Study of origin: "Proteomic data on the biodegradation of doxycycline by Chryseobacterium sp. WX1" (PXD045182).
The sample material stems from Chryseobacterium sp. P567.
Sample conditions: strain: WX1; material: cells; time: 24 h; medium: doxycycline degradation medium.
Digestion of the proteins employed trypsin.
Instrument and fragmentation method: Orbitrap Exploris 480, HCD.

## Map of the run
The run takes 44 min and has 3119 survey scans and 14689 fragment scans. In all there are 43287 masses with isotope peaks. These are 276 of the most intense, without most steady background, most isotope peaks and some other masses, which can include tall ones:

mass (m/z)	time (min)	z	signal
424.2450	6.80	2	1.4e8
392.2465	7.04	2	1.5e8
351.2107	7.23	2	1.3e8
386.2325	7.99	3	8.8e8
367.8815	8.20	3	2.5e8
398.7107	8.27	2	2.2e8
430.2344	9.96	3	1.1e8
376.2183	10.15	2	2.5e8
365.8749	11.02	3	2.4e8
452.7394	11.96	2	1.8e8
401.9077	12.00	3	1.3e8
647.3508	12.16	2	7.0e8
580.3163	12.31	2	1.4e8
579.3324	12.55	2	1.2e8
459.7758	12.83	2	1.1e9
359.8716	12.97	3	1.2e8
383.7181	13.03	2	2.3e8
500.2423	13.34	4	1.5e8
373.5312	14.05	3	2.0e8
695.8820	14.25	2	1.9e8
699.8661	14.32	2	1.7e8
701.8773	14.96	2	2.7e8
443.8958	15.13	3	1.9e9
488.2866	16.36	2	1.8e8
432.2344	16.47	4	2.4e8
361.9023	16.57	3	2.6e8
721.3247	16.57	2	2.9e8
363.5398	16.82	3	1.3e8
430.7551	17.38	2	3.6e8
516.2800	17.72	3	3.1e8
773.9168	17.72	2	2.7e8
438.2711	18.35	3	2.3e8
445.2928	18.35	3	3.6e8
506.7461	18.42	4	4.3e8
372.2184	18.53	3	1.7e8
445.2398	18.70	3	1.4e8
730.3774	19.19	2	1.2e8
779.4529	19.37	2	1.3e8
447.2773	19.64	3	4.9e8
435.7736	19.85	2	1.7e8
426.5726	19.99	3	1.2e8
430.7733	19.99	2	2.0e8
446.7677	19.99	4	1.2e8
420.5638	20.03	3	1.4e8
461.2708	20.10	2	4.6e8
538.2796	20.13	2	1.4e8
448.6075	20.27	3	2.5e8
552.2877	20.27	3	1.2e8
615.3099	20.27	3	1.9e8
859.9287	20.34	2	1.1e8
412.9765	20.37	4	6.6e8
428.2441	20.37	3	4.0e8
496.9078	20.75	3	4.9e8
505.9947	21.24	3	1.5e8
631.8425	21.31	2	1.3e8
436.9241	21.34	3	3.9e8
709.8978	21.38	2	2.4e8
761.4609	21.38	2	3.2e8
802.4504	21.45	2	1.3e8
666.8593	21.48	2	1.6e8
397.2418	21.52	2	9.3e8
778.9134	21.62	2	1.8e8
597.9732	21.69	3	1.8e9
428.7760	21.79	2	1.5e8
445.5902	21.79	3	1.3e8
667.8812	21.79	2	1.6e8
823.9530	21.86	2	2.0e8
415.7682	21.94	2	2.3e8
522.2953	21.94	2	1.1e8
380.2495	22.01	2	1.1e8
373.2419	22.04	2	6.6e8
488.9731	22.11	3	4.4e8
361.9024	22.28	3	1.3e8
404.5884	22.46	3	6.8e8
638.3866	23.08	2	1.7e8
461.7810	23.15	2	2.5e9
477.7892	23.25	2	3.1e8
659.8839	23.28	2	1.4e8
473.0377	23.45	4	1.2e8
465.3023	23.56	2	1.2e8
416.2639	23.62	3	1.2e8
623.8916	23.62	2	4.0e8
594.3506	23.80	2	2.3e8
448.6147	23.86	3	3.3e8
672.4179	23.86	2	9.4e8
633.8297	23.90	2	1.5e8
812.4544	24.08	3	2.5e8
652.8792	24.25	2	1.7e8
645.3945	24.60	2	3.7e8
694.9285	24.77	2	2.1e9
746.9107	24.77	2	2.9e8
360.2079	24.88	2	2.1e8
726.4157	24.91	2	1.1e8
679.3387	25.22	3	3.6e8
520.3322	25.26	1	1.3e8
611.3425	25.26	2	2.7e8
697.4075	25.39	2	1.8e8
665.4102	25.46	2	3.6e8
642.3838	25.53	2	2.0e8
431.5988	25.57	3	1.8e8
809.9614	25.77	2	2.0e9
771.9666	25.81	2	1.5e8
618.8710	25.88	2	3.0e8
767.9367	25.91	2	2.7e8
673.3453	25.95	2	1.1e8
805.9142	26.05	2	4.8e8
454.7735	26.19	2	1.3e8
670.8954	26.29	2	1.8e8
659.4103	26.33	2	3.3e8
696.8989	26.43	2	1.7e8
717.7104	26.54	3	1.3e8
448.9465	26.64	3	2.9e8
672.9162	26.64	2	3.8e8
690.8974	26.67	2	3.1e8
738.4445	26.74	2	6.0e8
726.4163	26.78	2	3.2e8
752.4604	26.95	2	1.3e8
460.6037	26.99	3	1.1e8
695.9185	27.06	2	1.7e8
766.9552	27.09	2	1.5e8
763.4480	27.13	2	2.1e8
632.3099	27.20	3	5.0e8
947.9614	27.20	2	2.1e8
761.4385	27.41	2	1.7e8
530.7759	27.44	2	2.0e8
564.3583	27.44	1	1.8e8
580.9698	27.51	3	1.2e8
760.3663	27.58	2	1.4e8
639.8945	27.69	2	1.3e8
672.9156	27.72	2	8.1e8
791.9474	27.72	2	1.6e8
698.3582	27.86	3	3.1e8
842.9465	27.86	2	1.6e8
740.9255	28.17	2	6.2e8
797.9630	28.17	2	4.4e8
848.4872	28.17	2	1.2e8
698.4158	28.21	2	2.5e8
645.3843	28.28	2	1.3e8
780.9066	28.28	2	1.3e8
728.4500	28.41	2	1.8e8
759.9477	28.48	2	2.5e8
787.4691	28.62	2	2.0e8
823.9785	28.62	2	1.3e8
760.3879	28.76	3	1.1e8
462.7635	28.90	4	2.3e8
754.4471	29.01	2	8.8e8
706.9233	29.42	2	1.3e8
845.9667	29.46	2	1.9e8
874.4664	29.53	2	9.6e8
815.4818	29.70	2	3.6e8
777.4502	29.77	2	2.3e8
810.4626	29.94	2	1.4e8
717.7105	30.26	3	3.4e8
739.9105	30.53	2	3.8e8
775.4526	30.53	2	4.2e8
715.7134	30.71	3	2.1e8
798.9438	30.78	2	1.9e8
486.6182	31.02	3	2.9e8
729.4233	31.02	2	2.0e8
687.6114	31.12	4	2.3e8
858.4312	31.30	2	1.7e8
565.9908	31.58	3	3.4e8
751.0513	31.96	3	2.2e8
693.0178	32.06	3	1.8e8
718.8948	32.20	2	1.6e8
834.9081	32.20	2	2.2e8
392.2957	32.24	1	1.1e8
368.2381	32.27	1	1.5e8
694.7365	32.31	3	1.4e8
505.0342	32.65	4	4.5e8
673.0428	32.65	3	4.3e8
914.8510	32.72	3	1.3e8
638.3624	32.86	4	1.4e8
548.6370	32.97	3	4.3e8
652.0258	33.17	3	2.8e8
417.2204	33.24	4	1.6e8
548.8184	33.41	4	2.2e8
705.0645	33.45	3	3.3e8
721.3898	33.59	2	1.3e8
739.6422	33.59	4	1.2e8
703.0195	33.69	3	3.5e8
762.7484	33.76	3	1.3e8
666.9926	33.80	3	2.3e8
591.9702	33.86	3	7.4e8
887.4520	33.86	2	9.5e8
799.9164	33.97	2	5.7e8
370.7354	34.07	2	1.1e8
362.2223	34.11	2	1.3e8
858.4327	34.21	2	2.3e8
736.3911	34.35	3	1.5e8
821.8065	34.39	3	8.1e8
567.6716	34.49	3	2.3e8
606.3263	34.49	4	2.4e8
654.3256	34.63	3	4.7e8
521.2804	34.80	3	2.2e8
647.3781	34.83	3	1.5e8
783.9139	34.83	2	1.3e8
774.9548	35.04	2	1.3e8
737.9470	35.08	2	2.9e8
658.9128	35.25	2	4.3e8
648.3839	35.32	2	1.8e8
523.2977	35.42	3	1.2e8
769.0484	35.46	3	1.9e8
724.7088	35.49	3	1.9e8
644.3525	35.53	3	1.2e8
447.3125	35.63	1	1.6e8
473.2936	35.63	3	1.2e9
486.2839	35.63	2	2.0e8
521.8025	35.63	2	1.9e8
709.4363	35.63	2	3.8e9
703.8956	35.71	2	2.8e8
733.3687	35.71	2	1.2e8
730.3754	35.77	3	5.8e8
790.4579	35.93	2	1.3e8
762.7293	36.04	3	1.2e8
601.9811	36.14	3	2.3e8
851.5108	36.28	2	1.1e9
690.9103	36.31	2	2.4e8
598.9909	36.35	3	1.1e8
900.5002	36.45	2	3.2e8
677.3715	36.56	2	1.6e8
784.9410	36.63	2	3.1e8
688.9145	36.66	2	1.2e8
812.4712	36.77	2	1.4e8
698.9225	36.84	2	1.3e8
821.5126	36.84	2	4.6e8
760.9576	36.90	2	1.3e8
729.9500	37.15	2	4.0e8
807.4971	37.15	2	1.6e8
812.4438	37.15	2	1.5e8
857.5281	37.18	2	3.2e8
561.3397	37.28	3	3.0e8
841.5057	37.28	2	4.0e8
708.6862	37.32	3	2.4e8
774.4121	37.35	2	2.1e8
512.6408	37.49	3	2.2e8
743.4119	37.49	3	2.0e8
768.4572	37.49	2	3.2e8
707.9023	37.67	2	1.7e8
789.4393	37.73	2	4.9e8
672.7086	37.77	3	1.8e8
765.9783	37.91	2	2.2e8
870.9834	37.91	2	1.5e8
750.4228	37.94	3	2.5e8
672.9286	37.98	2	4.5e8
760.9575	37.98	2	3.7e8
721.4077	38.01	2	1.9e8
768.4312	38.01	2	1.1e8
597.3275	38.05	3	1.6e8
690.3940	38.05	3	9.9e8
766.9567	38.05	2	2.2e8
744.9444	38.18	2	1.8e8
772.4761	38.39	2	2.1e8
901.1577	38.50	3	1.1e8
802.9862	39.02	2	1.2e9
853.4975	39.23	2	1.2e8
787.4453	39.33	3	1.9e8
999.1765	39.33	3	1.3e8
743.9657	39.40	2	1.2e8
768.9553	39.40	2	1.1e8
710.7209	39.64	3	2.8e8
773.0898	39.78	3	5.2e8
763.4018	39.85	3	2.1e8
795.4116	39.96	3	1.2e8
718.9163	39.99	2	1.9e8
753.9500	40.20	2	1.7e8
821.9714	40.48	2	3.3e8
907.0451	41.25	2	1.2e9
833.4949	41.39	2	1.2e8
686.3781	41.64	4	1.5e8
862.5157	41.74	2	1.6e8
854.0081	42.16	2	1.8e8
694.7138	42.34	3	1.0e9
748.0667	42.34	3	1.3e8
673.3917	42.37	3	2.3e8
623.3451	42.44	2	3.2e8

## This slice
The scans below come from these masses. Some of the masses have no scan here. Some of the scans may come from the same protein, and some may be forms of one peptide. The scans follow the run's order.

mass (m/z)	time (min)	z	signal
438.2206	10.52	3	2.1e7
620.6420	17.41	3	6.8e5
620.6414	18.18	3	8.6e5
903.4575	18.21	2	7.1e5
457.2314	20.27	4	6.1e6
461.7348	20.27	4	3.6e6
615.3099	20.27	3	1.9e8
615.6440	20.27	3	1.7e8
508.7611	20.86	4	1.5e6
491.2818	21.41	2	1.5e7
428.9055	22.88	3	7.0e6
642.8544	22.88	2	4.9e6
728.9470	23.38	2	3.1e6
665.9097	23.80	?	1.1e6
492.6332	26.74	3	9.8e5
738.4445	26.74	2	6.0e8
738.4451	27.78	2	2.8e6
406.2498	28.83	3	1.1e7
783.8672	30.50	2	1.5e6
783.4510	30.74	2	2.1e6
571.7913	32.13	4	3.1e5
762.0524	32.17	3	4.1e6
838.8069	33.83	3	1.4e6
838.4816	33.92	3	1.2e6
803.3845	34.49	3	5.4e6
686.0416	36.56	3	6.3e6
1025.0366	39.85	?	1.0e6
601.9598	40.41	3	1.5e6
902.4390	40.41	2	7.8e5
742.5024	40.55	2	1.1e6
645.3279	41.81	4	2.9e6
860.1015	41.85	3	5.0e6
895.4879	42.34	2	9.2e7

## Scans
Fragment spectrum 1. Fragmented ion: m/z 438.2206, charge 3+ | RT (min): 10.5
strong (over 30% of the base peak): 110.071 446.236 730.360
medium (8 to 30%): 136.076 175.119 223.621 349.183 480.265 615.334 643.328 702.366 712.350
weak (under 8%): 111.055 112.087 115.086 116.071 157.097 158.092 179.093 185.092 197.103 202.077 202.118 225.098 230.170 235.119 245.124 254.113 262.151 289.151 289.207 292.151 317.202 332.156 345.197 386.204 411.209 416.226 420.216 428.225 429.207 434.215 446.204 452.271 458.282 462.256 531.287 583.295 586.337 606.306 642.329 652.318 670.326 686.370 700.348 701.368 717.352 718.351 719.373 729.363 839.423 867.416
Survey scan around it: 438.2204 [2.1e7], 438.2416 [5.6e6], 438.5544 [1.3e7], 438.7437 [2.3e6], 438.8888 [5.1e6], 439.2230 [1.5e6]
Best candidate: (+229.16)-SYYSHPSSR
Certainty: confident, 99%
Protein: 3-methyl-2-oxobutanoate dehydrogenase (2-methylpropanoyl-transferring) (AOB46_04665, A0A0N0ZVR5, Chryseobacterium indologenes)
Marked peaks: 175.12 = y1 +R | 262.15 = y2 +S | 349.18 = y3 +S | 446.24 = y4 +P | 223.62 = y4^2+ | 583.30 = y5 +H | 292.15 = y5^2+ | 670.33 = y6 +S | 317.20 = b1 +(+229.16)-S | 480.27 = b2 +Y | 643.33 = b3 +Y | 730.36 = b4 +S | 867.42 = b5 +H | 434.22 = b5^2+ | 158.09 = y1-NH3 | 245.12 = y2-NH3 | 332.16 = y3-NH3 | 428.23 = y4-H2O | 429.21 = y4-NH3 | 652.32 = y6-H2O | 462.26 = b2-H2O | 712.35 = b4-H2O | 289.21 = a1 | 452.27 = a2 | 615.33 = a3 | 702.37 = a4 | 839.42 = a5 | 157.10 = internal-PS-CO | 185.09 = internal-PS | 197.10 = internal-SH-CO | 225.10 = internal-SH | 235.12 = internal-HP | 110.07 = imm. H | 112.09 = imm. R-NH3 | 136.08 = imm. Y | 230.17 = tag ion

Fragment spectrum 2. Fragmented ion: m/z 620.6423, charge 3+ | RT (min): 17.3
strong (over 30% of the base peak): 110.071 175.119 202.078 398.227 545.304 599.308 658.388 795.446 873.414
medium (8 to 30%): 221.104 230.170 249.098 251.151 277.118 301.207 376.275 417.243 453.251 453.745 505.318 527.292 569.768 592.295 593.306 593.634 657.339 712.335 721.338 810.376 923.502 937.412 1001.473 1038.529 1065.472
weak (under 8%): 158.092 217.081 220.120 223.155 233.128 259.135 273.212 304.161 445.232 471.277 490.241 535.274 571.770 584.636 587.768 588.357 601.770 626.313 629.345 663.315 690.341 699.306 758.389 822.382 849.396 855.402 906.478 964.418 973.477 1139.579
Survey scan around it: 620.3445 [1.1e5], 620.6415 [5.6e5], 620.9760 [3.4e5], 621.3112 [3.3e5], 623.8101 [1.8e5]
Best candidate: (+229.16)-AM(+15.99)SGETDQHLQLER
Certainty: confident, 99%
Protein: Pyridoxal phosphate-dependent aminotransferase family protein (EG352_03960, A0AAD0YU77, Chryseobacterium indologenes)
Marked peaks: 175.12 = y1 +R | 304.16 = y2 +E | 417.24 = y3 +L | 545.30 = y4 +Q | 658.39 = y5 +L | 795.45 = y6 +H | 398.23 = y6^2+ | 923.50 = y7 +Q | 1038.53 = y8 +D | 1139.58 = y9 +T | 301.21 = b1 +(+229.16)-A | 535.27 = b3 +M(+15.99)S | 592.30 = b4 +G | 721.34 = b5 +E | 822.38 = b6 +T | 937.41 = b7 +D | 1065.47 = b8 +Q | 601.77 = b9^2+ +H | 158.09 = y1-NH3 | 527.29 = y4-H2O | 906.48 = y7-NH3 | 453.25 = y7-H2O^2+ | 453.75 = y7-NH3^2+ | 471.28 = b3-CH4SO | 657.34 = b5-CH4SO | 758.39 = b6-CH4SO | 873.41 = b7-CH4SO | 1001.47 = b8-CH4SO | 273.21 = a1 | 599.31 = precursor-CH4SO^3+ | 217.08 = internal-TD | 223.16 = internal-HL-CO | 251.15 = internal-HL | 110.07 = imm. H | 230.17 = tag ion

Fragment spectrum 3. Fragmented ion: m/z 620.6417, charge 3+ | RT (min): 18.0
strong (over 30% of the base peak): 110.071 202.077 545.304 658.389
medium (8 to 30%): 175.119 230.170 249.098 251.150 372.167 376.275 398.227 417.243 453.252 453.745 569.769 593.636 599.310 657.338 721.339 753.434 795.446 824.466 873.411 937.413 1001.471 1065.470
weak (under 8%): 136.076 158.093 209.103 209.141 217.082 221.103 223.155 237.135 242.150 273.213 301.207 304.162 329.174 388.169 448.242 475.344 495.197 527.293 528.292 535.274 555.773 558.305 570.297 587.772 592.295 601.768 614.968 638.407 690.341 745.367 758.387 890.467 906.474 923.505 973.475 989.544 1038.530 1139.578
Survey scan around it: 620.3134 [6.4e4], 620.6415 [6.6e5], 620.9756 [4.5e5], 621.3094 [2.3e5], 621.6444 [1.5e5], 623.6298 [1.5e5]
Same precursor as scan 2. Recurring here: that scan's y3, y4, y5, y6, y6^2+, y7, y8 and y9.
Best candidate: (+229.16)-AM(+15.99)SGETDQHLQLER
Certainty: confident, 99%
Protein: Pyridoxal phosphate-dependent aminotransferase family protein (EG352_03960, A0AAD0YU77, Chryseobacterium indologenes)
Marked peaks: 175.12 = y1 +R | 304.16 = y2 +E | 417.24 = y3 +L | 545.30 = y4 +Q | 658.39 = y5 +L | 795.45 = y6 +H | 398.23 = y6^2+ | 923.51 = y7 +Q | 1038.53 = y8 +D | 1139.58 = y9 +T | 570.30 = y9^2+ | 301.21 = b1 +(+229.16)-A | 448.24 = b2 +M(+15.99) | 535.27 = b3 +S | 592.30 = b4 +G | 721.34 = b5 +E | 937.41 = b7 +TD | 1065.47 = b8 +Q | 601.77 = b9^2+ +H | 158.09 = y1-NH3 | 527.29 = y4-H2O | 906.47 = y7-NH3 | 453.25 = y7-H2O^2+ | 453.75 = y7-NH3^2+ | 657.34 = b5-CH4SO | 758.39 = b6-CH4SO | 873.41 = b7-CH4SO | 1001.47 = b8-CH4SO | 273.21 = a1 | 599.31 = precursor-CH4SO^3+ | 614.97 = precursor-NH3^3+ | 217.08 = internal-TD | 223.16 = internal-HL-CO | 242.15 = internal-LQ | 251.15 = internal-HL | 110.07 = imm. H | 230.17 = tag ion

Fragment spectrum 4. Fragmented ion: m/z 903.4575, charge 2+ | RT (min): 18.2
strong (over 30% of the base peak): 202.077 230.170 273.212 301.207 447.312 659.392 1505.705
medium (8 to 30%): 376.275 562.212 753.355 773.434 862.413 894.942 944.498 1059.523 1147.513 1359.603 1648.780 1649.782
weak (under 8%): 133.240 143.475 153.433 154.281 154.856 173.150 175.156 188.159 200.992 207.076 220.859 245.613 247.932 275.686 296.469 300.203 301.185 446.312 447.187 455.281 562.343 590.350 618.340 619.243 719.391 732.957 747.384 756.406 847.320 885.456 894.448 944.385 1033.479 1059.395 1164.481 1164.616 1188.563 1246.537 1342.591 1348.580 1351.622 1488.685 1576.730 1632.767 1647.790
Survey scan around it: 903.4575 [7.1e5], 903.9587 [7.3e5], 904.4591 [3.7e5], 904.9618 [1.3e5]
Best candidate: (+229.16)-APGYEDGNNPDAK(+229.16)
Certainty: confident, 99%
Protein: DUF3078 domain-containing protein (EU348_18310, A0A411DRM3, Chryseobacterium indologenes)
Marked peaks: 376.28 = y1 +K(+229.16) | 447.31 = y2 +A | 562.34 = y3 +D | 659.39 = y4 +P | 773.43 = y5 +N | 944.50 = y7 +GN | 1059.52 = y8 +D | 1188.56 = y9 +E | 1351.62 = y10 +Y | 1505.71 = y12 +PG | 753.36 = y12^2+ | 301.21 = b1 +(+229.16)-A | 455.28 = b3 +PG | 618.34 = b4 +Y | 747.38 = b5 +E | 862.41 = b6 +D | 1033.48 = b8 +GN | 1147.51 = b9 +N | 1359.60 = b11 +PD | 756.41 = y5-NH3 | 1488.69 = y12-NH3 | 273.21 = a1 | 590.35 = a4 | 719.39 = a5 | 894.45 = precursor-H2O^2+ | 894.94 = precursor-NH3^2+ | 447.19 = internal-PGYE | 562.21 = internal-PGYED | 230.17 = tag ion

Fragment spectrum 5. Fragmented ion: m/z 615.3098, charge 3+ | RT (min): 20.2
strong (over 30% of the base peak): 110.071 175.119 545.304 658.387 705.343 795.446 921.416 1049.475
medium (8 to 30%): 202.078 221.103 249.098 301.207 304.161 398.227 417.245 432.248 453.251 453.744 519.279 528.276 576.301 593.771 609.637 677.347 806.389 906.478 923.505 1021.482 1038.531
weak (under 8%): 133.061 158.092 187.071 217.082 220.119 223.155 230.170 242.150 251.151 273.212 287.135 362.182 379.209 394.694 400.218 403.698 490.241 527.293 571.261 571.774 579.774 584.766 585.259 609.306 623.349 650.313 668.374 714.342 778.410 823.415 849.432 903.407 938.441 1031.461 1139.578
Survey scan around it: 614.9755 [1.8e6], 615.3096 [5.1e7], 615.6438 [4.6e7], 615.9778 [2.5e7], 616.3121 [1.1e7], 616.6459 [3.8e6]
Compared with scan 3, the neutral mass is about 16.00 Da lighter. Shared peaks include that scan's y3, y4, y5, y6, y6^2+, y7, y8 and y9. Moved by the same mass: that scan's b2 to 432.25, b3 to 519.28, b4 to 576.30, b5 to 705.34, b7 to 921.42.
Best candidate: (+229.16)-AMSGETDQHLQLER
Certainty: confident, 99%
Protein: Pyridoxal phosphate-dependent aminotransferase family protein (EG352_03960, A0AAD0YU77, Chryseobacterium indologenes)
Marked peaks: 175.12 = y1 +R | 304.16 = y2 +E | 417.25 = y3 +L | 545.30 = y4 +Q | 658.39 = y5 +L | 795.45 = y6 +H | 398.23 = y6^2+ | 923.51 = y7 +Q | 1038.53 = y8 +D | 1139.58 = y9 +T | 301.21 = b1 +(+229.16)-A | 432.25 = b2 +M | 519.28 = b3 +S | 576.30 = b4 +G | 705.34 = b5 +E | 806.39 = b6 +T | 921.42 = b7 +D | 1049.48 = b8 +Q | 593.77 = b9^2+ +H | 650.31 = b10^2+ +L | 714.34 = b11^2+ +Q | 158.09 = y1-NH3 | 287.14 = y2-NH3 | 400.22 = y3-NH3 | 527.29 = y4-H2O | 528.28 = y4-NH3 | 906.48 = y7-NH3 | 453.25 = y7-H2O^2+ | 453.74 = y7-NH3^2+ | 903.41 = b7-H2O | 1031.46 = b8-H2O | 584.77 = b9-H2O^2+ | 585.26 = b9-NH3^2+ | 273.21 = a1 | 677.35 = a5 | 1021.48 = a8 | 609.31 = precursor-H2O^3+ | 609.64 = precursor-NH3^3+ | 187.07 = internal-GE | 217.08 = internal-TD | 223.16 = internal-HL-CO | 242.15 = internal-LQ | 251.15 = internal-HL | 379.21 = internal-QHL | 110.07 = imm. H | 230.17 = tag ion

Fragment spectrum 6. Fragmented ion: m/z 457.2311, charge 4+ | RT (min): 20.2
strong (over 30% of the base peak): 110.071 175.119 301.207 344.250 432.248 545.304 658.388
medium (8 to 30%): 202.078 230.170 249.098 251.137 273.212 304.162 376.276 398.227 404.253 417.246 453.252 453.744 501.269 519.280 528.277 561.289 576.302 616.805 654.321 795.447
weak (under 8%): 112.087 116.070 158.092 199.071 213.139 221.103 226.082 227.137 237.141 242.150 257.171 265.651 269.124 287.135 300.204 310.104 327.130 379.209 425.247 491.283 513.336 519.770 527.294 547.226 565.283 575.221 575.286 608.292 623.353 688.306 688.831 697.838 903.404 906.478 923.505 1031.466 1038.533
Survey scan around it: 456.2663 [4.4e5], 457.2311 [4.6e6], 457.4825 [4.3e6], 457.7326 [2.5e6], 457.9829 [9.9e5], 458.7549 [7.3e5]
Against scan 5, the neutral mass is about 18.01 Da lighter. The peaks in common include scan 5's y2, y3, y4, y5, y6, y6^2+, y7 and y8. Moved by the same mass: scan 5's b7 to 903.40, b8 to 1031.47.
Best candidate: (+229.16)-AMSGET(-18.01)DQHLQLER
Certainty: probable, 85%
Protein: Pyridoxal phosphate-dependent aminotransferase family protein (EG352_03960, A0AAD0YU77, Chryseobacterium indologenes)
Marked peaks: 175.12 = y1 +R | 304.16 = y2 +E | 417.25 = y3 +L | 545.30 = y4 +Q | 658.39 = y5 +L | 795.45 = y6 +H | 398.23 = y6^2+ | 923.51 = y7 +Q | 1038.53 = y8 +D | 519.77 = y8^2+ | 561.29 = y9^2+ +T(-18.01) | 654.32 = y11^2+ +GE | 697.84 = y12^2+ +S | 301.21 = b1 +(+229.16)-A | 432.25 = b2 +M | 519.28 = b3 +S | 576.30 = b4 +G | 903.40 = b7 +ET(-18.01)D | 1031.47 = b8 +Q | 158.09 = y1-NH3 | 287.14 = y2-NH3 | 527.29 = y4-H2O | 528.28 = y4-NH3 | 906.48 = y7-NH3 | 453.25 = y7-H2O^2+ | 453.74 = y7-NH3^2+ | 616.81 = y10-H2O^2+ | 688.83 = y12-H2O^2+ | 501.27 = b3-H2O | 273.21 = a1 | 404.25 = a2 | 491.28 = a3 | 199.07 = internal-T(-18.01)D | 242.15 = internal-LQ | 327.13 = internal-T(-18.01)DQ | 379.21 = internal-QHL | 110.07 = imm. H | 112.09 = imm. R-NH3 | 230.17 = tag ion

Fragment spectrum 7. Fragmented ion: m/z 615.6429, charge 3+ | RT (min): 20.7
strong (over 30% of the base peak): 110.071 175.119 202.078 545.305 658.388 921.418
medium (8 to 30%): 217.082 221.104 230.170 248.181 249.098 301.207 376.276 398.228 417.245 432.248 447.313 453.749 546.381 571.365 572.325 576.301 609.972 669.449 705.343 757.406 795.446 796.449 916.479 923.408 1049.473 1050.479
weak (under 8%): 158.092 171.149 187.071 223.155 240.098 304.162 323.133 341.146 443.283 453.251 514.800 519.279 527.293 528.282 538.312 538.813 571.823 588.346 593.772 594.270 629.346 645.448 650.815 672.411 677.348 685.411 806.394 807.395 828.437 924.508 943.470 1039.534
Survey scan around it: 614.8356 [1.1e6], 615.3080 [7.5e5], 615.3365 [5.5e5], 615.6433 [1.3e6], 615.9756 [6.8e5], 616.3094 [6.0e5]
Best candidate: (+229.16)-AMSGETDQHLQLER isolated at M+1
Certainty: confident, 99%
Protein: Pyridoxal phosphate-dependent aminotransferase family protein (EG352_03960, A0AAD0YU77, Chryseobacterium indologenes)
Marked peaks: 175.12 = y1 +R | 304.16 = y2 +E | 417.25 = y3 +L | 545.31 = y4 +Q | 658.39 = y5 +L | 795.45 = y6 +H | 398.23 = y6^2+ | 301.21 = b1 +(+229.16)-A | 432.25 = b2 +M | 519.28 = b3 +S | 576.30 = b4 +G | 705.34 = b5 +E | 806.39 = b6 +T | 921.42 = b7 +D | 1049.47 = b8 +Q | 593.77 = b9^2+ +H | 158.09 = y1-NH3 | 527.29 = y4-H2O | 528.28 = y4-NH3 | 453.25 = y7-H2O^2+ | 677.35 = a5 | 187.07 = internal-GE | 217.08 = internal-TD | 110.07 = imm. H | 230.17 = tag ion | 453.75 = y7-H2O^2+ iso1 | 594.27 = b9^2+ iso1 | 796.45 = y6 iso1 | 807.40 = b6 iso1 | 1050.48 = b8 iso1

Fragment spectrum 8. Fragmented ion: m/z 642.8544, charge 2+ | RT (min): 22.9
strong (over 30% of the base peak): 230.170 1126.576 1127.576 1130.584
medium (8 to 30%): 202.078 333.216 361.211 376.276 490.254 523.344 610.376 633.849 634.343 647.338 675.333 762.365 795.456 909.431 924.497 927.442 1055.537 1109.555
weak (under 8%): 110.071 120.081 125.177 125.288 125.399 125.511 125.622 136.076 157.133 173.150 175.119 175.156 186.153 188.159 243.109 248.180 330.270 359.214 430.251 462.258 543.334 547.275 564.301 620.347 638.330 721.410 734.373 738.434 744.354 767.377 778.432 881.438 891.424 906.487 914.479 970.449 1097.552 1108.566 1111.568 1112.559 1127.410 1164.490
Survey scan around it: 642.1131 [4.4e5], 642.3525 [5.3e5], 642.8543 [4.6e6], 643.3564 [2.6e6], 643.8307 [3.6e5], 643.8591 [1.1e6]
Best candidate: (+229.16)-MEGQSFK(+229.16)
Certainty: confident, 99%
Protein: 3-oxoacyl-ACP synthase (AOB46_05345, A0A0N1KTC6, Chryseobacterium indologenes)
Marked peaks: 376.28 = y1 +K(+229.16) | 523.34 = y2 +F | 610.38 = y3 +S | 738.43 = y4 +Q | 795.46 = y5 +G | 924.50 = y6 +E | 361.21 = b1 +(+229.16)-M | 490.25 = b2 +E | 547.28 = b3 +G | 675.33 = b4 +Q | 762.37 = b5 +S | 909.43 = b6 +F | 721.41 = y4-NH3 | 778.43 = y5-NH3 | 906.49 = y6-H2O | 744.35 = b5-H2O | 891.42 = b6-H2O | 333.22 = a1 | 462.26 = a2 | 647.34 = a4 | 734.37 = a5 | 881.44 = a6 | 633.85 = precursor-H2O^2+ | 634.34 = precursor-NH3^2+ | 120.08 = imm. F | 230.17 = tag ion

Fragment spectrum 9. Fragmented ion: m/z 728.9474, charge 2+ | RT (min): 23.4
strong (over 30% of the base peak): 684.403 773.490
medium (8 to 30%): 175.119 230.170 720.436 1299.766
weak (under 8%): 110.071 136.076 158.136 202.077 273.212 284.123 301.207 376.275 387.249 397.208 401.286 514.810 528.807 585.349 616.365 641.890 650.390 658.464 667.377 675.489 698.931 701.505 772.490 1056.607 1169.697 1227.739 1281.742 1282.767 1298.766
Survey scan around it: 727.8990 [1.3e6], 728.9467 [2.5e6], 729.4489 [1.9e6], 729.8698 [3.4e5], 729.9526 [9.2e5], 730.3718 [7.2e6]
Best candidate: (+229.16)-AK(+229.16)DPGEILR
Certainty: confident, 98%
Protein: 3-methyl-2-oxobutanoate dehydrogenase (2-methylpropanoyl-transferring) (AOB46_04665, A0A0N0ZVR5, Chryseobacterium indologenes)
Marked peaks: 175.12 = y1 +R | 401.29 = y3 +IL | 684.40 = y6 +PGE | 301.21 = b1 +(+229.16)-A | 658.46 = b2 +K(+229.16) | 773.49 = b3 +D | 1056.61 = b6 +PGE | 528.81 = b6^2+ | 1169.70 = b7 +I | 585.35 = b7^2+ | 1282.77 = b8 +L | 641.89 = b8^2+ | 667.38 = y6-NH3 | 273.21 = a1 | 720.44 = precursor-NH3^2+ | 284.12 = internal-PGE | 397.21 = internal-PGEI | 230.17 = tag ion

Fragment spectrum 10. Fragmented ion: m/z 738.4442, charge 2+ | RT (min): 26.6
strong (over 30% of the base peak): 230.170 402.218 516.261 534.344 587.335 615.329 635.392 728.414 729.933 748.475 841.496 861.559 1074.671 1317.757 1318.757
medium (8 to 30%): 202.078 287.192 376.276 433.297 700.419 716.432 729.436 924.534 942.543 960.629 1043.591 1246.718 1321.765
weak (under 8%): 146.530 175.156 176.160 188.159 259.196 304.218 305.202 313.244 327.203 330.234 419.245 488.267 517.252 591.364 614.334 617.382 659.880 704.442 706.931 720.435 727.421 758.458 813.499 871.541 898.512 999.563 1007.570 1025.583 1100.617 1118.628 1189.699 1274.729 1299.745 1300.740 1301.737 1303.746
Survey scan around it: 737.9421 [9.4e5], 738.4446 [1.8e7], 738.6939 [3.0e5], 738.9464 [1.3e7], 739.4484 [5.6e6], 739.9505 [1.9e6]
Best candidate: (+229.16)-GDNVIITTGK(+229.16)
Certainty: confident, 99%
Protein: Large ribosomal subunit protein uL24 (rplX, A0A1Z3W7E4, Chryseobacterium indologenes)
Marked peaks: 376.28 = y1 +K(+229.16) | 433.30 = y2 +G | 534.34 = y3 +T | 635.39 = y4 +T | 748.48 = y5 +I | 861.56 = y6 +I | 960.63 = y7 +V | 1074.67 = y8 +N | 1189.70 = y9 +D | 287.19 = b1 +(+229.16)-G | 402.22 = b2 +D | 516.26 = b3 +N | 615.33 = b4 +V | 728.41 = b5 +I | 841.50 = b6 +I | 942.54 = b7 +T | 1043.59 = b8 +T | 1100.62 = b9 +G | 617.38 = y4-H2O | 924.53 = b7-H2O | 1025.58 = b8-H2O | 259.20 = a1 | 488.27 = a3 | 587.34 = a4 | 700.42 = a5 | 813.50 = a6 | 729.44 = precursor-H2O^2+ | 729.93 = precursor-NH3^2+ | 327.20 = internal-NVI | 230.17 = tag ion

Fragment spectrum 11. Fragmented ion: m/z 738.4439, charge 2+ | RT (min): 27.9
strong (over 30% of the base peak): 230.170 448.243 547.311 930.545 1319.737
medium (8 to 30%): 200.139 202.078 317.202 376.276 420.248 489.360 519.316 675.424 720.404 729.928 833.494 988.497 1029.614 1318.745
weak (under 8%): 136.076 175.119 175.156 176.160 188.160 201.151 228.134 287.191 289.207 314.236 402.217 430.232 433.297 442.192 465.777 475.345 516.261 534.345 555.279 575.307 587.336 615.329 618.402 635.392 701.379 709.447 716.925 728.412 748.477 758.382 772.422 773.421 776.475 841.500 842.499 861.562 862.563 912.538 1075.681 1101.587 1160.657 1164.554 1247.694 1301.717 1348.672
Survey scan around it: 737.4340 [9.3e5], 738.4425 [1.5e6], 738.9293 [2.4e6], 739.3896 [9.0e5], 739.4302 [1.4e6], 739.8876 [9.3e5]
The same precursor as scan 10. The peaks in common include that scan's b5, b6, y1, y2, y3, y4, y5 and y6.
Best candidate: (+229.16)-GDNVIITTGK(+229.16)
Certainty: probable, 90%
Protein: Large ribosomal subunit protein uL24 (rplX, A0A1Z3W7E4, Chryseobacterium indologenes)
Marked peaks: 376.28 = y1 +K(+229.16) | 433.30 = y2 +G | 534.35 = y3 +T | 635.39 = y4 +T | 748.48 = y5 +I | 861.56 = y6 +I | 287.19 = b1 +(+229.16)-G | 402.22 = b2 +D | 516.26 = b3 +N | 615.33 = b4 +V | 728.41 = b5 +I | 841.50 = b6 +I | 587.34 = a4 | 729.93 = precursor-NH3^2+ | 230.17 = tag ion | 842.50 = b6 iso1

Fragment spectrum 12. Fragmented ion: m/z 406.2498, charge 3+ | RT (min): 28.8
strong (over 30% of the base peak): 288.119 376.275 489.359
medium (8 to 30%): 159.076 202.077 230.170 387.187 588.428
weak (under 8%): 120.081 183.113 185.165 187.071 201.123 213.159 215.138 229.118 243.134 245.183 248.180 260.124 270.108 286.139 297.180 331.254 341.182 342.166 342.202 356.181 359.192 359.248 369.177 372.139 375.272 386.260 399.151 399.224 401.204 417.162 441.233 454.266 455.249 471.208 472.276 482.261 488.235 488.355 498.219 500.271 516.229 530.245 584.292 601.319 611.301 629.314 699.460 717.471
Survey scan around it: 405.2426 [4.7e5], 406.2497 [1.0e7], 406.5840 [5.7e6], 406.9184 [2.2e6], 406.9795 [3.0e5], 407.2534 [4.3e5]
Best candidate: TGEVIEVIK(+229.16)
Certainty: confident, 99%
Protein: Large ribosomal subunit protein uL24 (rplX, A0A1Z3W7E4, Chryseobacterium indologenes)
Marked peaks: 376.28 = y1 +K(+229.16) | 489.36 = y2 +I | 245.18 = y2^2+ | 588.43 = y3 +V | 717.47 = y4 +E | 159.08 = b2 +TG | 288.12 = b3 +E | 387.19 = b4 +V | 500.27 = b5 +I | 629.31 = b6 +E | 359.25 = y1-NH3 | 699.46 = y4-H2O | 270.11 = b3-H2O | 369.18 = b4-H2O | 482.26 = b5-H2O | 611.30 = b6-H2O | 260.12 = a3 | 359.19 = a4 | 472.28 = a5 | 601.32 = a6 | 185.17 = internal-VI-CO | 187.07 = internal-GE | 201.12 = internal-EV-CO | 213.16 = internal-VI | 215.14 = internal-IE-CO | 229.12 = internal-EV | 243.13 = internal-IE | 286.14 = internal-GEV | 342.20 = internal-EVI | 399.22 = internal-GEVI | 230.17 = tag ion

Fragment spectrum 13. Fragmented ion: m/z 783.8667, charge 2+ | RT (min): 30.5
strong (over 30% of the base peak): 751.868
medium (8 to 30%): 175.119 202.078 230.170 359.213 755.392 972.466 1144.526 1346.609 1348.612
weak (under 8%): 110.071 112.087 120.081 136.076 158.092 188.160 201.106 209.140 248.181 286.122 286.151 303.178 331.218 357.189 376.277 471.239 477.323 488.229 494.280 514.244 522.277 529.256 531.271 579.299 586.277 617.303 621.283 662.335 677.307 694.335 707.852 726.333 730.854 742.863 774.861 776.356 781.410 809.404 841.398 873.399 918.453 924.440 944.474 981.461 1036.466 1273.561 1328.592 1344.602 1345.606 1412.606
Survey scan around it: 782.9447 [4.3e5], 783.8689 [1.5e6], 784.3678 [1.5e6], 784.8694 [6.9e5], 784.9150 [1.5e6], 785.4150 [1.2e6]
Best candidate: (+229.16)-EYGM(+15.99)FYPMGAR
Certainty: confident, 99%
Protein: Pyridoxal phosphate-dependent aminotransferase family protein (EG352_03960, A0AAD0YU77, Chryseobacterium indologenes)
Marked peaks: 175.12 = y1 +R | 303.18 = y3 +GA | 531.27 = y5 +PM | 694.34 = y6 +Y | 841.40 = y7 +F | 359.21 = b1 +(+229.16)-E | 522.28 = b2 +Y | 579.30 = b3 +G | 726.33 = b4 +M(+15.99) | 873.40 = b5 +F | 1036.47 = b6 +Y | 158.09 = y1-NH3 | 286.15 = y3-NH3 | 514.24 = y5-NH3 | 677.31 = y6-NH3 | 924.44 = y8-CH4SO | 981.46 = y9-CH4SO | 1144.53 = y10-CH4SO | 662.34 = b4-CH4SO | 809.40 = b5-CH4SO | 972.47 = b6-CH4SO | 331.22 = a1 | 494.28 = a2 | 751.87 = precursor-CH4SO^2+ | 774.86 = precursor-H2O^2+ | 286.12 = internal-PMG | 112.09 = imm. R-NH3 | 120.08 = imm. F | 136.08 = imm. Y | 230.17 = tag ion

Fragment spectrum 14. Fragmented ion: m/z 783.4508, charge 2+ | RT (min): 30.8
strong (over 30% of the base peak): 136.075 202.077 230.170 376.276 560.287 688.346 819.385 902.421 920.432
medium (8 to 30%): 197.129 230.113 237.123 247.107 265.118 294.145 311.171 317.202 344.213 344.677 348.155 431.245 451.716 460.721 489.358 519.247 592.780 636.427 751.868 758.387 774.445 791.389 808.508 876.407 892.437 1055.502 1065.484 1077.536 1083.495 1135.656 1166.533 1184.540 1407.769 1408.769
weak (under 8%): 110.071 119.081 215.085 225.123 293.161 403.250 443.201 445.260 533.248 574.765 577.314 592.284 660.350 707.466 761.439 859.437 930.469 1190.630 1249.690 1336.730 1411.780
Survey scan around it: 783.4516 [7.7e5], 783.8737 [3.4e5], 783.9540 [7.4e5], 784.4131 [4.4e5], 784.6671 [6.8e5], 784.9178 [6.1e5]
Best candidate: (+229.16)-SNPTETAFLK(+229.16)
Certainty: confident, 99%
Protein: RNA polymerase sigma factor (EU348_13370, A0A411DP66, Chryseobacterium indologenes)
Marked peaks: 376.28 = y1 +K(+229.16) | 489.36 = y2 +L | 636.43 = y3 +F | 707.47 = y4 +A | 808.51 = y5 +T | 1135.66 = y8 +PTE | 1249.69 = y9 +N | 317.20 = b1 +(+229.16)-S | 431.25 = b2 +N | 758.39 = b5 +PTE | 859.44 = b6 +T | 930.47 = b7 +A | 1077.54 = b8 +F | 1190.63 = b9 +L | 403.25 = a2 | 774.45 = precursor-H2O^2+ | 230.17 = tag ion

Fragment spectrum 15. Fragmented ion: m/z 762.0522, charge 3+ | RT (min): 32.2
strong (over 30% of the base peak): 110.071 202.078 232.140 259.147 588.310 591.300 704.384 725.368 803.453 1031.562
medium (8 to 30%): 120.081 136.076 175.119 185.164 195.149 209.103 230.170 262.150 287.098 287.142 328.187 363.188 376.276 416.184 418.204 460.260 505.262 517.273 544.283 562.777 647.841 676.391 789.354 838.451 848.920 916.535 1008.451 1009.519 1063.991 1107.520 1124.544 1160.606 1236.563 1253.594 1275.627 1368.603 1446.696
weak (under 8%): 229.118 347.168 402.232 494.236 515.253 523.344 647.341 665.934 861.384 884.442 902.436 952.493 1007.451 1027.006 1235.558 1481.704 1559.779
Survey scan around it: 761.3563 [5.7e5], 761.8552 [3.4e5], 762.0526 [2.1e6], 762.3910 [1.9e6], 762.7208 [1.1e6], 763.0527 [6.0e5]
Best candidate: (+229.16)-TEMILIDDN(+0.98)GNIHAVADGR
Certainty: confident, 99%
Protein: a variant or close relative of Glutathione hydrolase proenzyme (ggt, A0AAD0YZQ9, Chryseobacterium indologenes)
Marked peaks: 175.12 = y1 +R | 232.14 = y2 +G | 347.17 = y3 +D | 418.20 = y4 +A | 517.27 = y5 +V | 588.31 = y6 +A | 725.37 = y7 +H | 363.19 = y7^2+ | 838.45 = y8 +I | 952.49 = y9 +N | 1009.52 = y10 +G | 505.26 = y10^2+ | 1124.54 = y11 +N(+0.98) | 562.78 = y11^2+ | 460.26 = b2 +(+229.16)-TE | 591.30 = b3 +M | 704.38 = b4 +I | 1160.61 = b8 | 1275.63 = b9 +N(+0.98) | 1446.70 = b11 +GN | 1559.78 = b12 +I | 848.92 = b13^2+ +H | 884.44 = b14^2+ +A | 1027.01 = b17^2+ +VAD | 1107.52 = y11-NH3 | 676.39 = a4 | 209.10 = internal-HA | 229.12 = internal-ID | 287.10 = internal-N(+0.98)GN | 110.07 = imm. H | 230.17 = tag ion

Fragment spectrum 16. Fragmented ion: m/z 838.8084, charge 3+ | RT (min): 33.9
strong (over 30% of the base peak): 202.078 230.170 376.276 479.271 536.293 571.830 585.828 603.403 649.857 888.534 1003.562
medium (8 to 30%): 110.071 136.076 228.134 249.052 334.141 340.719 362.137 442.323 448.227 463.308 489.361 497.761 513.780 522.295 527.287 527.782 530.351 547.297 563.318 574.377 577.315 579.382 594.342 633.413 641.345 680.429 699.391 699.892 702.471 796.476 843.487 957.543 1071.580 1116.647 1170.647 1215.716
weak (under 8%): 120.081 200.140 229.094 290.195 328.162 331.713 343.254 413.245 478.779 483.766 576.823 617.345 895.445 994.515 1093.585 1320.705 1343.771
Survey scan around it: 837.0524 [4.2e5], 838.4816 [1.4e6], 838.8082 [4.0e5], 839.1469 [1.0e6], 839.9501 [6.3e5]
Best candidate: (+229.16)-LVHTYNNVQVIDGEVNLK(+229.16) isolated at M+1
Certainty: confident, 99%
Protein: OmpA family protein (EU348_04355, A0A411DJA8, Chryseobacterium indologenes)
Marked peaks: 376.28 = y1 +K(+229.16) | 489.36 = y2 +L | 603.40 = y3 +N | 702.47 = y4 +V | 888.53 = y6 +GE | 1003.56 = y7 +D | 1116.65 = y8 +I | 1215.72 = y9 +V | 1343.77 = y10 +Q | 343.25 = b1 +(+229.16)-L | 442.32 = b2 +V | 579.38 = b3 +H | 290.20 = b3^2+ | 680.43 = b4 +T | 340.72 = b4^2+ | 843.49 = b5 +Y | 957.54 = b6 +N | 479.27 = b6^2+ | 1071.58 = b7 +N | 536.29 = b7^2+ | 1170.65 = b8 +V | 585.83 = b8^2+ | 649.86 = b9^2+ +Q | 699.39 = b10^2+ +V | 331.71 = b4-H2O^2+ | 413.25 = b5-H2O^2+ | 527.29 = b7-H2O^2+ | 527.78 = b7-NH3^2+ | 576.82 = b8-H2O^2+ | 577.32 = b8-NH3^2+ | 641.35 = b9-NH3^2+ | 200.14 = internal-VQ-CO | 228.13 = internal-VQ | 229.09 = internal-NN | 328.16 = internal-NNV | 110.07 = imm. H | 136.08 = imm. Y | 230.17 = tag ion | 699.89 = b10^2+ iso1

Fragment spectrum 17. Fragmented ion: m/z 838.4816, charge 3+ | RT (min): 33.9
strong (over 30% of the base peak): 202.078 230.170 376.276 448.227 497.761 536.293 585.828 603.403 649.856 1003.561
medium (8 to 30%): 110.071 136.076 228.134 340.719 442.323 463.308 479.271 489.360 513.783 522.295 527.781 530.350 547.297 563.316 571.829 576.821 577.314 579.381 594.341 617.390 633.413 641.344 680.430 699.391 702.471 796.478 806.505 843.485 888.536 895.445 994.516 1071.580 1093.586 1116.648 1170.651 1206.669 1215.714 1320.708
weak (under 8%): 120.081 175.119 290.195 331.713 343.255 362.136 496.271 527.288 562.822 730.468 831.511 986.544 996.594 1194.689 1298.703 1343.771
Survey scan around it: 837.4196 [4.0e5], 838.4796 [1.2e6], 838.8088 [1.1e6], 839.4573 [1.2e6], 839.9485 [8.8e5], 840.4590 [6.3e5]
Best candidate: (+229.16)-LVHTYNNVQVIDGEVNLK(+229.16)
Certainty: probable, 90%
Protein: OmpA family protein (EU348_04355, A0A411DJA8, Chryseobacterium indologenes)
Marked peaks: 376.28 = y1 +K(+229.16) | 489.36 = y2 +L | 603.40 = y3 +N | 702.47 = y4 +V | 831.51 = y5 +E | 888.54 = y6 +G | 1003.56 = y7 +D | 1116.65 = y8 +I | 1215.71 = y9 +V | 1343.77 = y10 +Q | 343.26 = b1 +(+229.16)-L | 442.32 = b2 +V | 579.38 = b3 +H | 290.20 = b3^2+ | 680.43 = b4 +T | 340.72 = b4^2+ | 843.49 = b5 +Y | 479.27 = b6^2+ +N | 1071.58 = b7 +N | 536.29 = b7^2+ | 1170.65 = b8 +V | 585.83 = b8^2+ | 1298.70 = b9 +Q | 649.86 = b9^2+ | 699.39 = b10^2+ +V | 986.54 = y7-NH3 | 331.71 = b4-H2O^2+ | 527.29 = b7-H2O^2+ | 527.78 = b7-NH3^2+ | 576.82 = b8-H2O^2+ | 577.31 = b8-NH3^2+ | 641.34 = b9-NH3^2+ | 228.13 = internal-VQ | 110.07 = imm. H | 136.08 = imm. Y | 230.17 = tag ion

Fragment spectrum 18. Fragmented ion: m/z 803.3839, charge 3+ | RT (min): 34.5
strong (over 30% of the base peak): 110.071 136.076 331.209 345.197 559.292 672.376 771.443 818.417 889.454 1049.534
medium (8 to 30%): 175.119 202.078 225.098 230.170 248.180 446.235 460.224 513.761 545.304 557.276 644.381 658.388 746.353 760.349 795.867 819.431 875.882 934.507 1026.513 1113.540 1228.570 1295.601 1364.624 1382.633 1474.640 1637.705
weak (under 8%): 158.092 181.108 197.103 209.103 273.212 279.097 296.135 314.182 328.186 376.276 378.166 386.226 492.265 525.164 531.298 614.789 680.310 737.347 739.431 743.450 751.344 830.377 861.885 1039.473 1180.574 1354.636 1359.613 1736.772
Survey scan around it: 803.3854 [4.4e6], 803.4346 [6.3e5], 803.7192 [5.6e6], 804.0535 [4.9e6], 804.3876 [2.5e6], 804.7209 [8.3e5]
Best candidate: (+229.16)-N(+0.98)DVIVYDMDSHAC(+57.02)IVDGVR
Certainty: confident, 99%
Protein: Pyridoxal phosphate-dependent aminotransferase family protein (EG352_03960, A0AAD0YU77, Chryseobacterium indologenes)
Marked peaks: 175.12 = y1 +R | 331.21 = y3 +GV | 446.24 = y4 +D | 545.30 = y5 +V | 658.39 = y6 +I | 818.42 = y7 +C(+57.02) | 889.45 = y8 +A | 1026.51 = y9 +H | 513.76 = y9^2+ | 1113.54 = y10 +S | 557.28 = y10^2+ | 1228.57 = y11 +D | 614.79 = y11^2+ | 1359.61 = y12 +M | 680.31 = y12^2+ | 1474.64 = y13 +D | 1637.71 = y14 +Y | 1736.77 = y15 +V | 345.20 = b1 +(+229.16)-N(+0.98) | 460.22 = b2 +D | 559.29 = b3 +V | 672.38 = b4 +I | 771.44 = b5 +V | 934.51 = b6 +Y | 1049.53 = b7 +D | 1180.57 = b8 +M | 1295.60 = b9 +D | 1382.63 = b10 +S | 760.35 = b11^2+ +H | 795.87 = b12^2+ +A | 875.88 = b13^2+ +C(+57.02) | 1039.47 = b16^2+ +IVD | 158.09 = y1-NH3 | 314.18 = y3-NH3 | 1364.62 = b10-H2O | 751.34 = b11-H2O^2+ | 531.30 = a3 | 644.38 = a4 | 743.45 = a5 | 1354.64 = a10 | 181.11 = internal-HA-CO | 197.10 = internal-SH-CO | 209.10 = internal-HA | 225.10 = internal-SH | 279.10 = internal-YD | 296.14 = internal-SHA | 328.19 = internal-DVI | 378.17 = internal-VYD | 525.16 = internal-YDMD | 110.07 = imm. H | 136.08 = imm. Y | 230.17 = tag ion

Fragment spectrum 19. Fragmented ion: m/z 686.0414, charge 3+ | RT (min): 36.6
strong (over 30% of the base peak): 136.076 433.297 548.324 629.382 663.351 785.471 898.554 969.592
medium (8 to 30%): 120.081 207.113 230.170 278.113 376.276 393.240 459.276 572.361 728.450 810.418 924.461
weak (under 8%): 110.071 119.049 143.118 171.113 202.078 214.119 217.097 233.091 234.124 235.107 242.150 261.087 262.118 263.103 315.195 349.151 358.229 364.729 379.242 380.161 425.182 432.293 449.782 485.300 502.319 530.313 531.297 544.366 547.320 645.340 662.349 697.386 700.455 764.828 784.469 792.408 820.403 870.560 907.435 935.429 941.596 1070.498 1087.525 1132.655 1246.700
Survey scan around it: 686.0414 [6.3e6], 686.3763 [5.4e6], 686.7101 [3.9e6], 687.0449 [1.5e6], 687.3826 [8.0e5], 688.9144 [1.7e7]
Best candidate: (+229.16)-QTLGVGLAYNFDN(+0.98)GK(+229.16)
Certainty: confident, 99%
Protein: DUF3078 domain-containing protein (EU348_18310, A0A411DRM3, Chryseobacterium indologenes)
Marked peaks: 376.28 = y1 +K(+229.16) | 433.30 = y2 +G | 548.32 = y3 +N(+0.98) | 663.35 = y4 +D | 810.42 = y5 +F | 924.46 = y6 +N | 1087.53 = y7 +Y | 358.23 = b1 +(+229.16)-Q | 459.28 = b2 +T | 572.36 = b3 +L | 629.38 = b4 +G | 728.45 = b5 +V | 785.47 = b6 +G | 898.55 = b7 +L | 969.59 = b8 +A | 1132.66 = b9 +Y | 1246.70 = b10 +N | 530.31 = y3-H2O | 531.30 = y3-NH3 | 645.34 = y4-H2O | 792.41 = y5-H2O | 907.44 = y6-NH3 | 1070.50 = y7-NH3 | 544.37 = a3 | 700.46 = a5 | 870.56 = a7 | 941.60 = a8 | 143.12 = internal-LG-CO | 171.11 = internal-LG | 207.11 = internal-AY-CO | 214.12 = internal-GVG | 234.12 = internal-NF-CO | 235.11 = internal-AY | 242.15 = internal-GLA | 262.12 = internal-NF | 263.10 = internal-FD | 278.11 = internal-YN | 349.15 = internal-AYN | 425.18 = internal-YNF | 120.08 = imm. F | 136.08 = imm. Y | 230.17 = tag ion

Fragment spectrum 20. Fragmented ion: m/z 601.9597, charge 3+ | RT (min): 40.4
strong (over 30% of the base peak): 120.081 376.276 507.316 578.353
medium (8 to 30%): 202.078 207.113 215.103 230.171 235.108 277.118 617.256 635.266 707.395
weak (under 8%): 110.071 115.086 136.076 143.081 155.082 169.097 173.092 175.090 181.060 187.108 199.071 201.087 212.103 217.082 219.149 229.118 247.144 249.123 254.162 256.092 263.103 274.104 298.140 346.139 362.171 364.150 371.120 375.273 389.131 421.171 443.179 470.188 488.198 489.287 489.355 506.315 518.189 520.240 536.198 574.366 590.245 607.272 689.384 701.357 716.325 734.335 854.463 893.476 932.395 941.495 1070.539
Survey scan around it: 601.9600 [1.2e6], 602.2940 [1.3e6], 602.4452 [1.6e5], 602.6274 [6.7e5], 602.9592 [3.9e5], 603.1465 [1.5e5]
Best candidate: VDGTDFVESFEAMK(+229.16)
Certainty: confident, 99%
Protein: 3-methyl-2-oxobutanoate dehydrogenase (2-methylpropanoyl-transferring) (AOB46_04665, A0A0N0ZVR5, Chryseobacterium indologenes)
Marked peaks: 376.28 = y1 +K(+229.16) | 507.32 = y2 +M | 254.16 = y2^2+ | 578.35 = y3 +A | 707.40 = y4 +E | 854.46 = y5 +F | 941.50 = y6 +S | 1070.54 = y7 +E | 215.10 = b2 +VD | 488.20 = b5 +GTD | 635.27 = b6 +F | 734.34 = b7 +V | 689.38 = y4-H2O | 470.19 = b5-H2O | 617.26 = b6-H2O | 716.33 = b7-H2O | 932.40 = b9-H2O | 187.11 = a2 | 607.27 = a6 | 173.09 = internal-EA-CO | 199.07 = internal-TD-H2O | 201.09 = internal-EA | 207.11 = internal-SF-CO | 217.08 = internal-TD | 219.15 = internal-FV-CO | 229.12 = internal-VE | 235.11 = internal-SF | 247.14 = internal-FV | 249.12 = internal-FE-CO | 256.09 = internal-DGT-H2O | 263.10 = internal-DF | 274.10 = internal-DGT | 277.12 = internal-FE | 346.14 = internal-TDF-H2O | 362.17 = internal-DFV | 364.15 = internal-TDF | 389.13 = internal-DGTD | 421.17 = internal-GTDF | 120.08 = imm. F | 230.17 = tag ion

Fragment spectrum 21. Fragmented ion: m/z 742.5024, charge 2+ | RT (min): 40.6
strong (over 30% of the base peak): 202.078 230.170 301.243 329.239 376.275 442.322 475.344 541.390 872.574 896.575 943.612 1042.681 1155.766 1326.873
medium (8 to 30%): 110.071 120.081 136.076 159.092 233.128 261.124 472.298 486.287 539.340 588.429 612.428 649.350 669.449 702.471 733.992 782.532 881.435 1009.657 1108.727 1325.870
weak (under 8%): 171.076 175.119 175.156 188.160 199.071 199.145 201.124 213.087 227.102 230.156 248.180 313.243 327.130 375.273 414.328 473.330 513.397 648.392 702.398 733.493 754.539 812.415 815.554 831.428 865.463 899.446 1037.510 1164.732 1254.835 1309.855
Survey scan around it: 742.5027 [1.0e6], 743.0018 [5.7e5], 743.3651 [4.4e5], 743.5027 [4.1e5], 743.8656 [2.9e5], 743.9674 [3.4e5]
Best candidate: (+229.16)-VIVAGLNIVK(+229.16)
Certainty: confident, 99%
Protein: Large ribosomal subunit protein uL24 (rplX, A0A1Z3W7E4, Chryseobacterium indologenes)
Marked peaks: 376.28 = y1 +K(+229.16) | 475.34 = y2 +V | 588.43 = y3 +I | 702.47 = y4 +N | 815.55 = y5 +L | 872.57 = y6 +G | 943.61 = y7 +A | 1042.68 = y8 +V | 1155.77 = y9 +I | 329.24 = b1 +(+229.16)-V | 442.32 = b2 +I | 541.39 = b3 +V | 612.43 = b4 +A | 669.45 = b5 +G | 782.53 = b6 +L | 896.58 = b7 +N | 1009.66 = b8 +I | 1108.73 = b9 +V | 301.24 = a1 | 414.33 = a2 | 513.40 = a3 | 754.54 = a6 | 733.49 = precursor-H2O^2+ | 733.99 = precursor-NH3^2+ | 230.17 = tag ion

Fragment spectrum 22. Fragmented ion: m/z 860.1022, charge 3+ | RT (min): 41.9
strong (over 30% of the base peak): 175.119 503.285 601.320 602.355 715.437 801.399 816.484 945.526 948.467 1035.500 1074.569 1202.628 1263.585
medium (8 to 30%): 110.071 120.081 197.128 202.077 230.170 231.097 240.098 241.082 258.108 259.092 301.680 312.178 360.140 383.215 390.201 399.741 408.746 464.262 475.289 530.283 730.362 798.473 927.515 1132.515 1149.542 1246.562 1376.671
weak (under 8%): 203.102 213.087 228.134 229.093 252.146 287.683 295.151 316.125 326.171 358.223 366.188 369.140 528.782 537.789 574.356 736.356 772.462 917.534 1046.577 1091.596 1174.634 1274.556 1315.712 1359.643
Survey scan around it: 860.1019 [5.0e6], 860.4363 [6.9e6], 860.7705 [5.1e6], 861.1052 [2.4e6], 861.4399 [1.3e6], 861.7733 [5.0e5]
Best candidate: (+229.16)-C(+57.02)IVLTEEQLNNSFAEAFAHR
Certainty: confident, 99%
Protein: 3-methyl-2-oxobutanoate dehydrogenase (2-methylpropanoyl-transferring) (AOB46_04665, A0A0N0ZVR5, Chryseobacterium indologenes)
Marked peaks: 175.12 = y1 +R | 312.18 = y2 +H | 383.22 = y3 +A | 530.28 = y4 +F | 601.32 = y5 +A | 730.36 = y6 +E | 801.40 = y7 +A | 948.47 = y8 +F | 1035.50 = y9 +S | 1149.54 = y10 +N | 1263.59 = y11 +N | 1376.67 = y12 +L | 390.20 = b1 +(+229.16)-C(+57.02) | 503.29 = b2 +I | 602.36 = b3 +V | 715.44 = b4 +L | 816.48 = b5 +T | 945.53 = b6 +E | 1074.57 = b7 +E | 1202.63 = b8 +Q | 1315.71 = b9 +L | 295.15 = y2-NH3 | 366.19 = y3-NH3 | 1132.52 = y10-NH3 | 1246.56 = y11-NH3 | 1359.64 = y12-NH3 | 798.47 = b5-H2O | 927.52 = b6-H2O | 475.29 = a2 | 574.36 = a3 | 917.53 = a6 | 1046.58 = a7 | 1174.63 = a8 | 203.10 = internal-TE-CO | 213.09 = internal-TE-H2O | 228.13 = internal-LN | 229.09 = internal-NN | 231.10 = internal-TE | 240.10 = internal-EQ-H2O | 241.08 = internal-EE-H2O | 258.11 = internal-EQ | 259.09 = internal-EE | 316.13 = internal-NNS | 360.14 = internal-TEE | 110.07 = imm. H | 120.08 = imm. F | 230.17 = tag ion

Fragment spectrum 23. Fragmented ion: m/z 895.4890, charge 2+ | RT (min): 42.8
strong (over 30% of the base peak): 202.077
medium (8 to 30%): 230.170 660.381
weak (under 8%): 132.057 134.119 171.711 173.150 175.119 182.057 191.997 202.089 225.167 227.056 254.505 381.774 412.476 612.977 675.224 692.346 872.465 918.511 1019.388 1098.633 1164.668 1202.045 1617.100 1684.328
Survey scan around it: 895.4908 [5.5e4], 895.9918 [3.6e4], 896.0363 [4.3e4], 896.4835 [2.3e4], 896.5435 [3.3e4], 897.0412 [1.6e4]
Best candidate: no confident match

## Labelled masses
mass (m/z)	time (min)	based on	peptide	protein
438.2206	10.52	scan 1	(+229.16)-SYYSHPSSR	3-methyl-2-oxobutanoate dehydrogenase (2-methylpropanoyl-transferring) (A0A0N0ZVR5)
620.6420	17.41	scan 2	(+229.16)-AM(+15.99)SGETDQHLQLER	Pyridoxal phosphate-dependent aminotransferase family protein (A0AAD0YU77)
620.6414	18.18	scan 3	(+229.16)-AM(+15.99)SGETDQHLQLER	Pyridoxal phosphate-dependent aminotransferase family protein (A0AAD0YU77)
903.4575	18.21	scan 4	(+229.16)-APGYEDGNNPDAK(+229.16)	DUF3078 domain-containing protein (A0A411DRM3)
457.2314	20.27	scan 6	(+229.16)-AMSGET(-18.01)DQHLQLER	Pyridoxal phosphate-dependent aminotransferase family protein (A0AAD0YU77)
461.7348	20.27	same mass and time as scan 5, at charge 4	(+229.16)-AMSGETDQHLQLER	Pyridoxal phosphate-dependent aminotransferase family protein (A0AAD0YU77)
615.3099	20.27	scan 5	(+229.16)-AMSGETDQHLQLER	Pyridoxal phosphate-dependent aminotransferase family protein (A0AAD0YU77)
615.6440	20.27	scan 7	(+229.16)-AMSGETDQHLQLER isolated at M+1	Pyridoxal phosphate-dependent aminotransferase family protein (A0AAD0YU77)
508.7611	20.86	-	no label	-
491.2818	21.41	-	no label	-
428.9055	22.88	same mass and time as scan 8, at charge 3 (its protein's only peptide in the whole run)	(+229.16)-MEGQSFK(+229.16)	3-oxoacyl-ACP synthase (A0A0N1KTC6) (rests on one peptide)
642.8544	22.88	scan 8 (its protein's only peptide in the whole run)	(+229.16)-MEGQSFK(+229.16)	3-oxoacyl-ACP synthase (A0A0N1KTC6) (rests on one peptide)
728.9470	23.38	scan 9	(+229.16)-AK(+229.16)DPGEILR	3-methyl-2-oxobutanoate dehydrogenase (2-methylpropanoyl-transferring) (A0A0N0ZVR5)
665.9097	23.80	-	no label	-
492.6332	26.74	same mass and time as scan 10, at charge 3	(+229.16)-GDNVIITTGK(+229.16)	rplX
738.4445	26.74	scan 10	(+229.16)-GDNVIITTGK(+229.16)	rplX
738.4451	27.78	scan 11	(+229.16)-GDNVIITTGK(+229.16)	rplX
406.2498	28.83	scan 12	TGEVIEVIK(+229.16)	rplX
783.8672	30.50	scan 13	(+229.16)-EYGM(+15.99)FYPMGAR	Pyridoxal phosphate-dependent aminotransferase family protein (A0AAD0YU77)
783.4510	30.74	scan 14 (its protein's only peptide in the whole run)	(+229.16)-SNPTETAFLK(+229.16)	RNA polymerase sigma factor (A0A411DP66) (rests on one peptide)
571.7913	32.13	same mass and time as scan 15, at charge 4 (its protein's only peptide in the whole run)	(+229.16)-TEMILIDDN(+0.98)GNIHAVADGR	a variant or close relative of ggt (rests on one peptide)
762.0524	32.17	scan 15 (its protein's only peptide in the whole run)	(+229.16)-TEMILIDDN(+0.98)GNIHAVADGR	a variant or close relative of ggt (rests on one peptide)
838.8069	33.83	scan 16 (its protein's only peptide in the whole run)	(+229.16)-LVHTYNNVQVIDGEVNLK(+229.16) isolated at M+1	OmpA family protein (A0A411DJA8) (rests on one peptide)
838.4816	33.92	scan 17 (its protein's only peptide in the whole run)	(+229.16)-LVHTYNNVQVIDGEVNLK(+229.16)	OmpA family protein (A0A411DJA8) (rests on one peptide)
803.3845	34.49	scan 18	(+229.16)-N(+0.98)DVIVYDMDSHAC(+57.02)IVDGVR	Pyridoxal phosphate-dependent aminotransferase family protein (A0AAD0YU77)
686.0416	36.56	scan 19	(+229.16)-QTLGVGLAYNFDN(+0.98)GK(+229.16)	DUF3078 domain-containing protein (A0A411DRM3)
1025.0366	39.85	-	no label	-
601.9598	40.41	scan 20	VDGTDFVESFEAMK(+229.16)	3-methyl-2-oxobutanoate dehydrogenase (2-methylpropanoyl-transferring) (A0A0N0ZVR5)
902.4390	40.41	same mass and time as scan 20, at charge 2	VDGTDFVESFEAMK(+229.16)	3-methyl-2-oxobutanoate dehydrogenase (2-methylpropanoyl-transferring) (A0A0N0ZVR5)
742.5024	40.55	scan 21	(+229.16)-VIVAGLNIVK(+229.16)	rplX
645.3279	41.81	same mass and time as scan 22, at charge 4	(+229.16)-C(+57.02)IVLTEEQLNNSFAEAFAHR	3-methyl-2-oxobutanoate dehydrogenase (2-methylpropanoyl-transferring) (A0A0N0ZVR5)
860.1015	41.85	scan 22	(+229.16)-C(+57.02)IVLTEEQLNNSFAEAFAHR	3-methyl-2-oxobutanoate dehydrogenase (2-methylpropanoyl-transferring) (A0A0N0ZVR5)
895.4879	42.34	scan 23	no label	-

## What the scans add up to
- Scans 1, 9, 20 and 22: 4 peptides of 3-methyl-2-oxobutanoate dehydrogenase (2-methylpropanoyl-transferring) (AOB46_04665, A0A0N0ZVR5, Chryseobacterium indologenes). These scans cover residues 102-110, 221-234, 279-287 and 620-639 of its 690 residues.
- Scans 2, 3, 5, 6, 7, 13 and 18: 3 peptides of Pyridoxal phosphate-dependent aminotransferase family protein (EG352_03960, A0AAD0YU77, Chryseobacterium indologenes). These scans cover residues 73-97 and 129-147 of its 424 residues.
- Scans 4 and 19: 2 peptides of DUF3078 domain-containing protein (EU348_18310, A0A411DRM3, Chryseobacterium indologenes). These scans cover residues 131-143 and 279-293 of its 307 residues.
- Scans 10, 11, 12 and 21: 3 peptides of Large ribosomal subunit protein uL24 (rplX, A0A1Z3W7E4, Chryseobacterium indologenes). These scans cover residues 9-18, 25-33 and 41-50 of its 108 residues.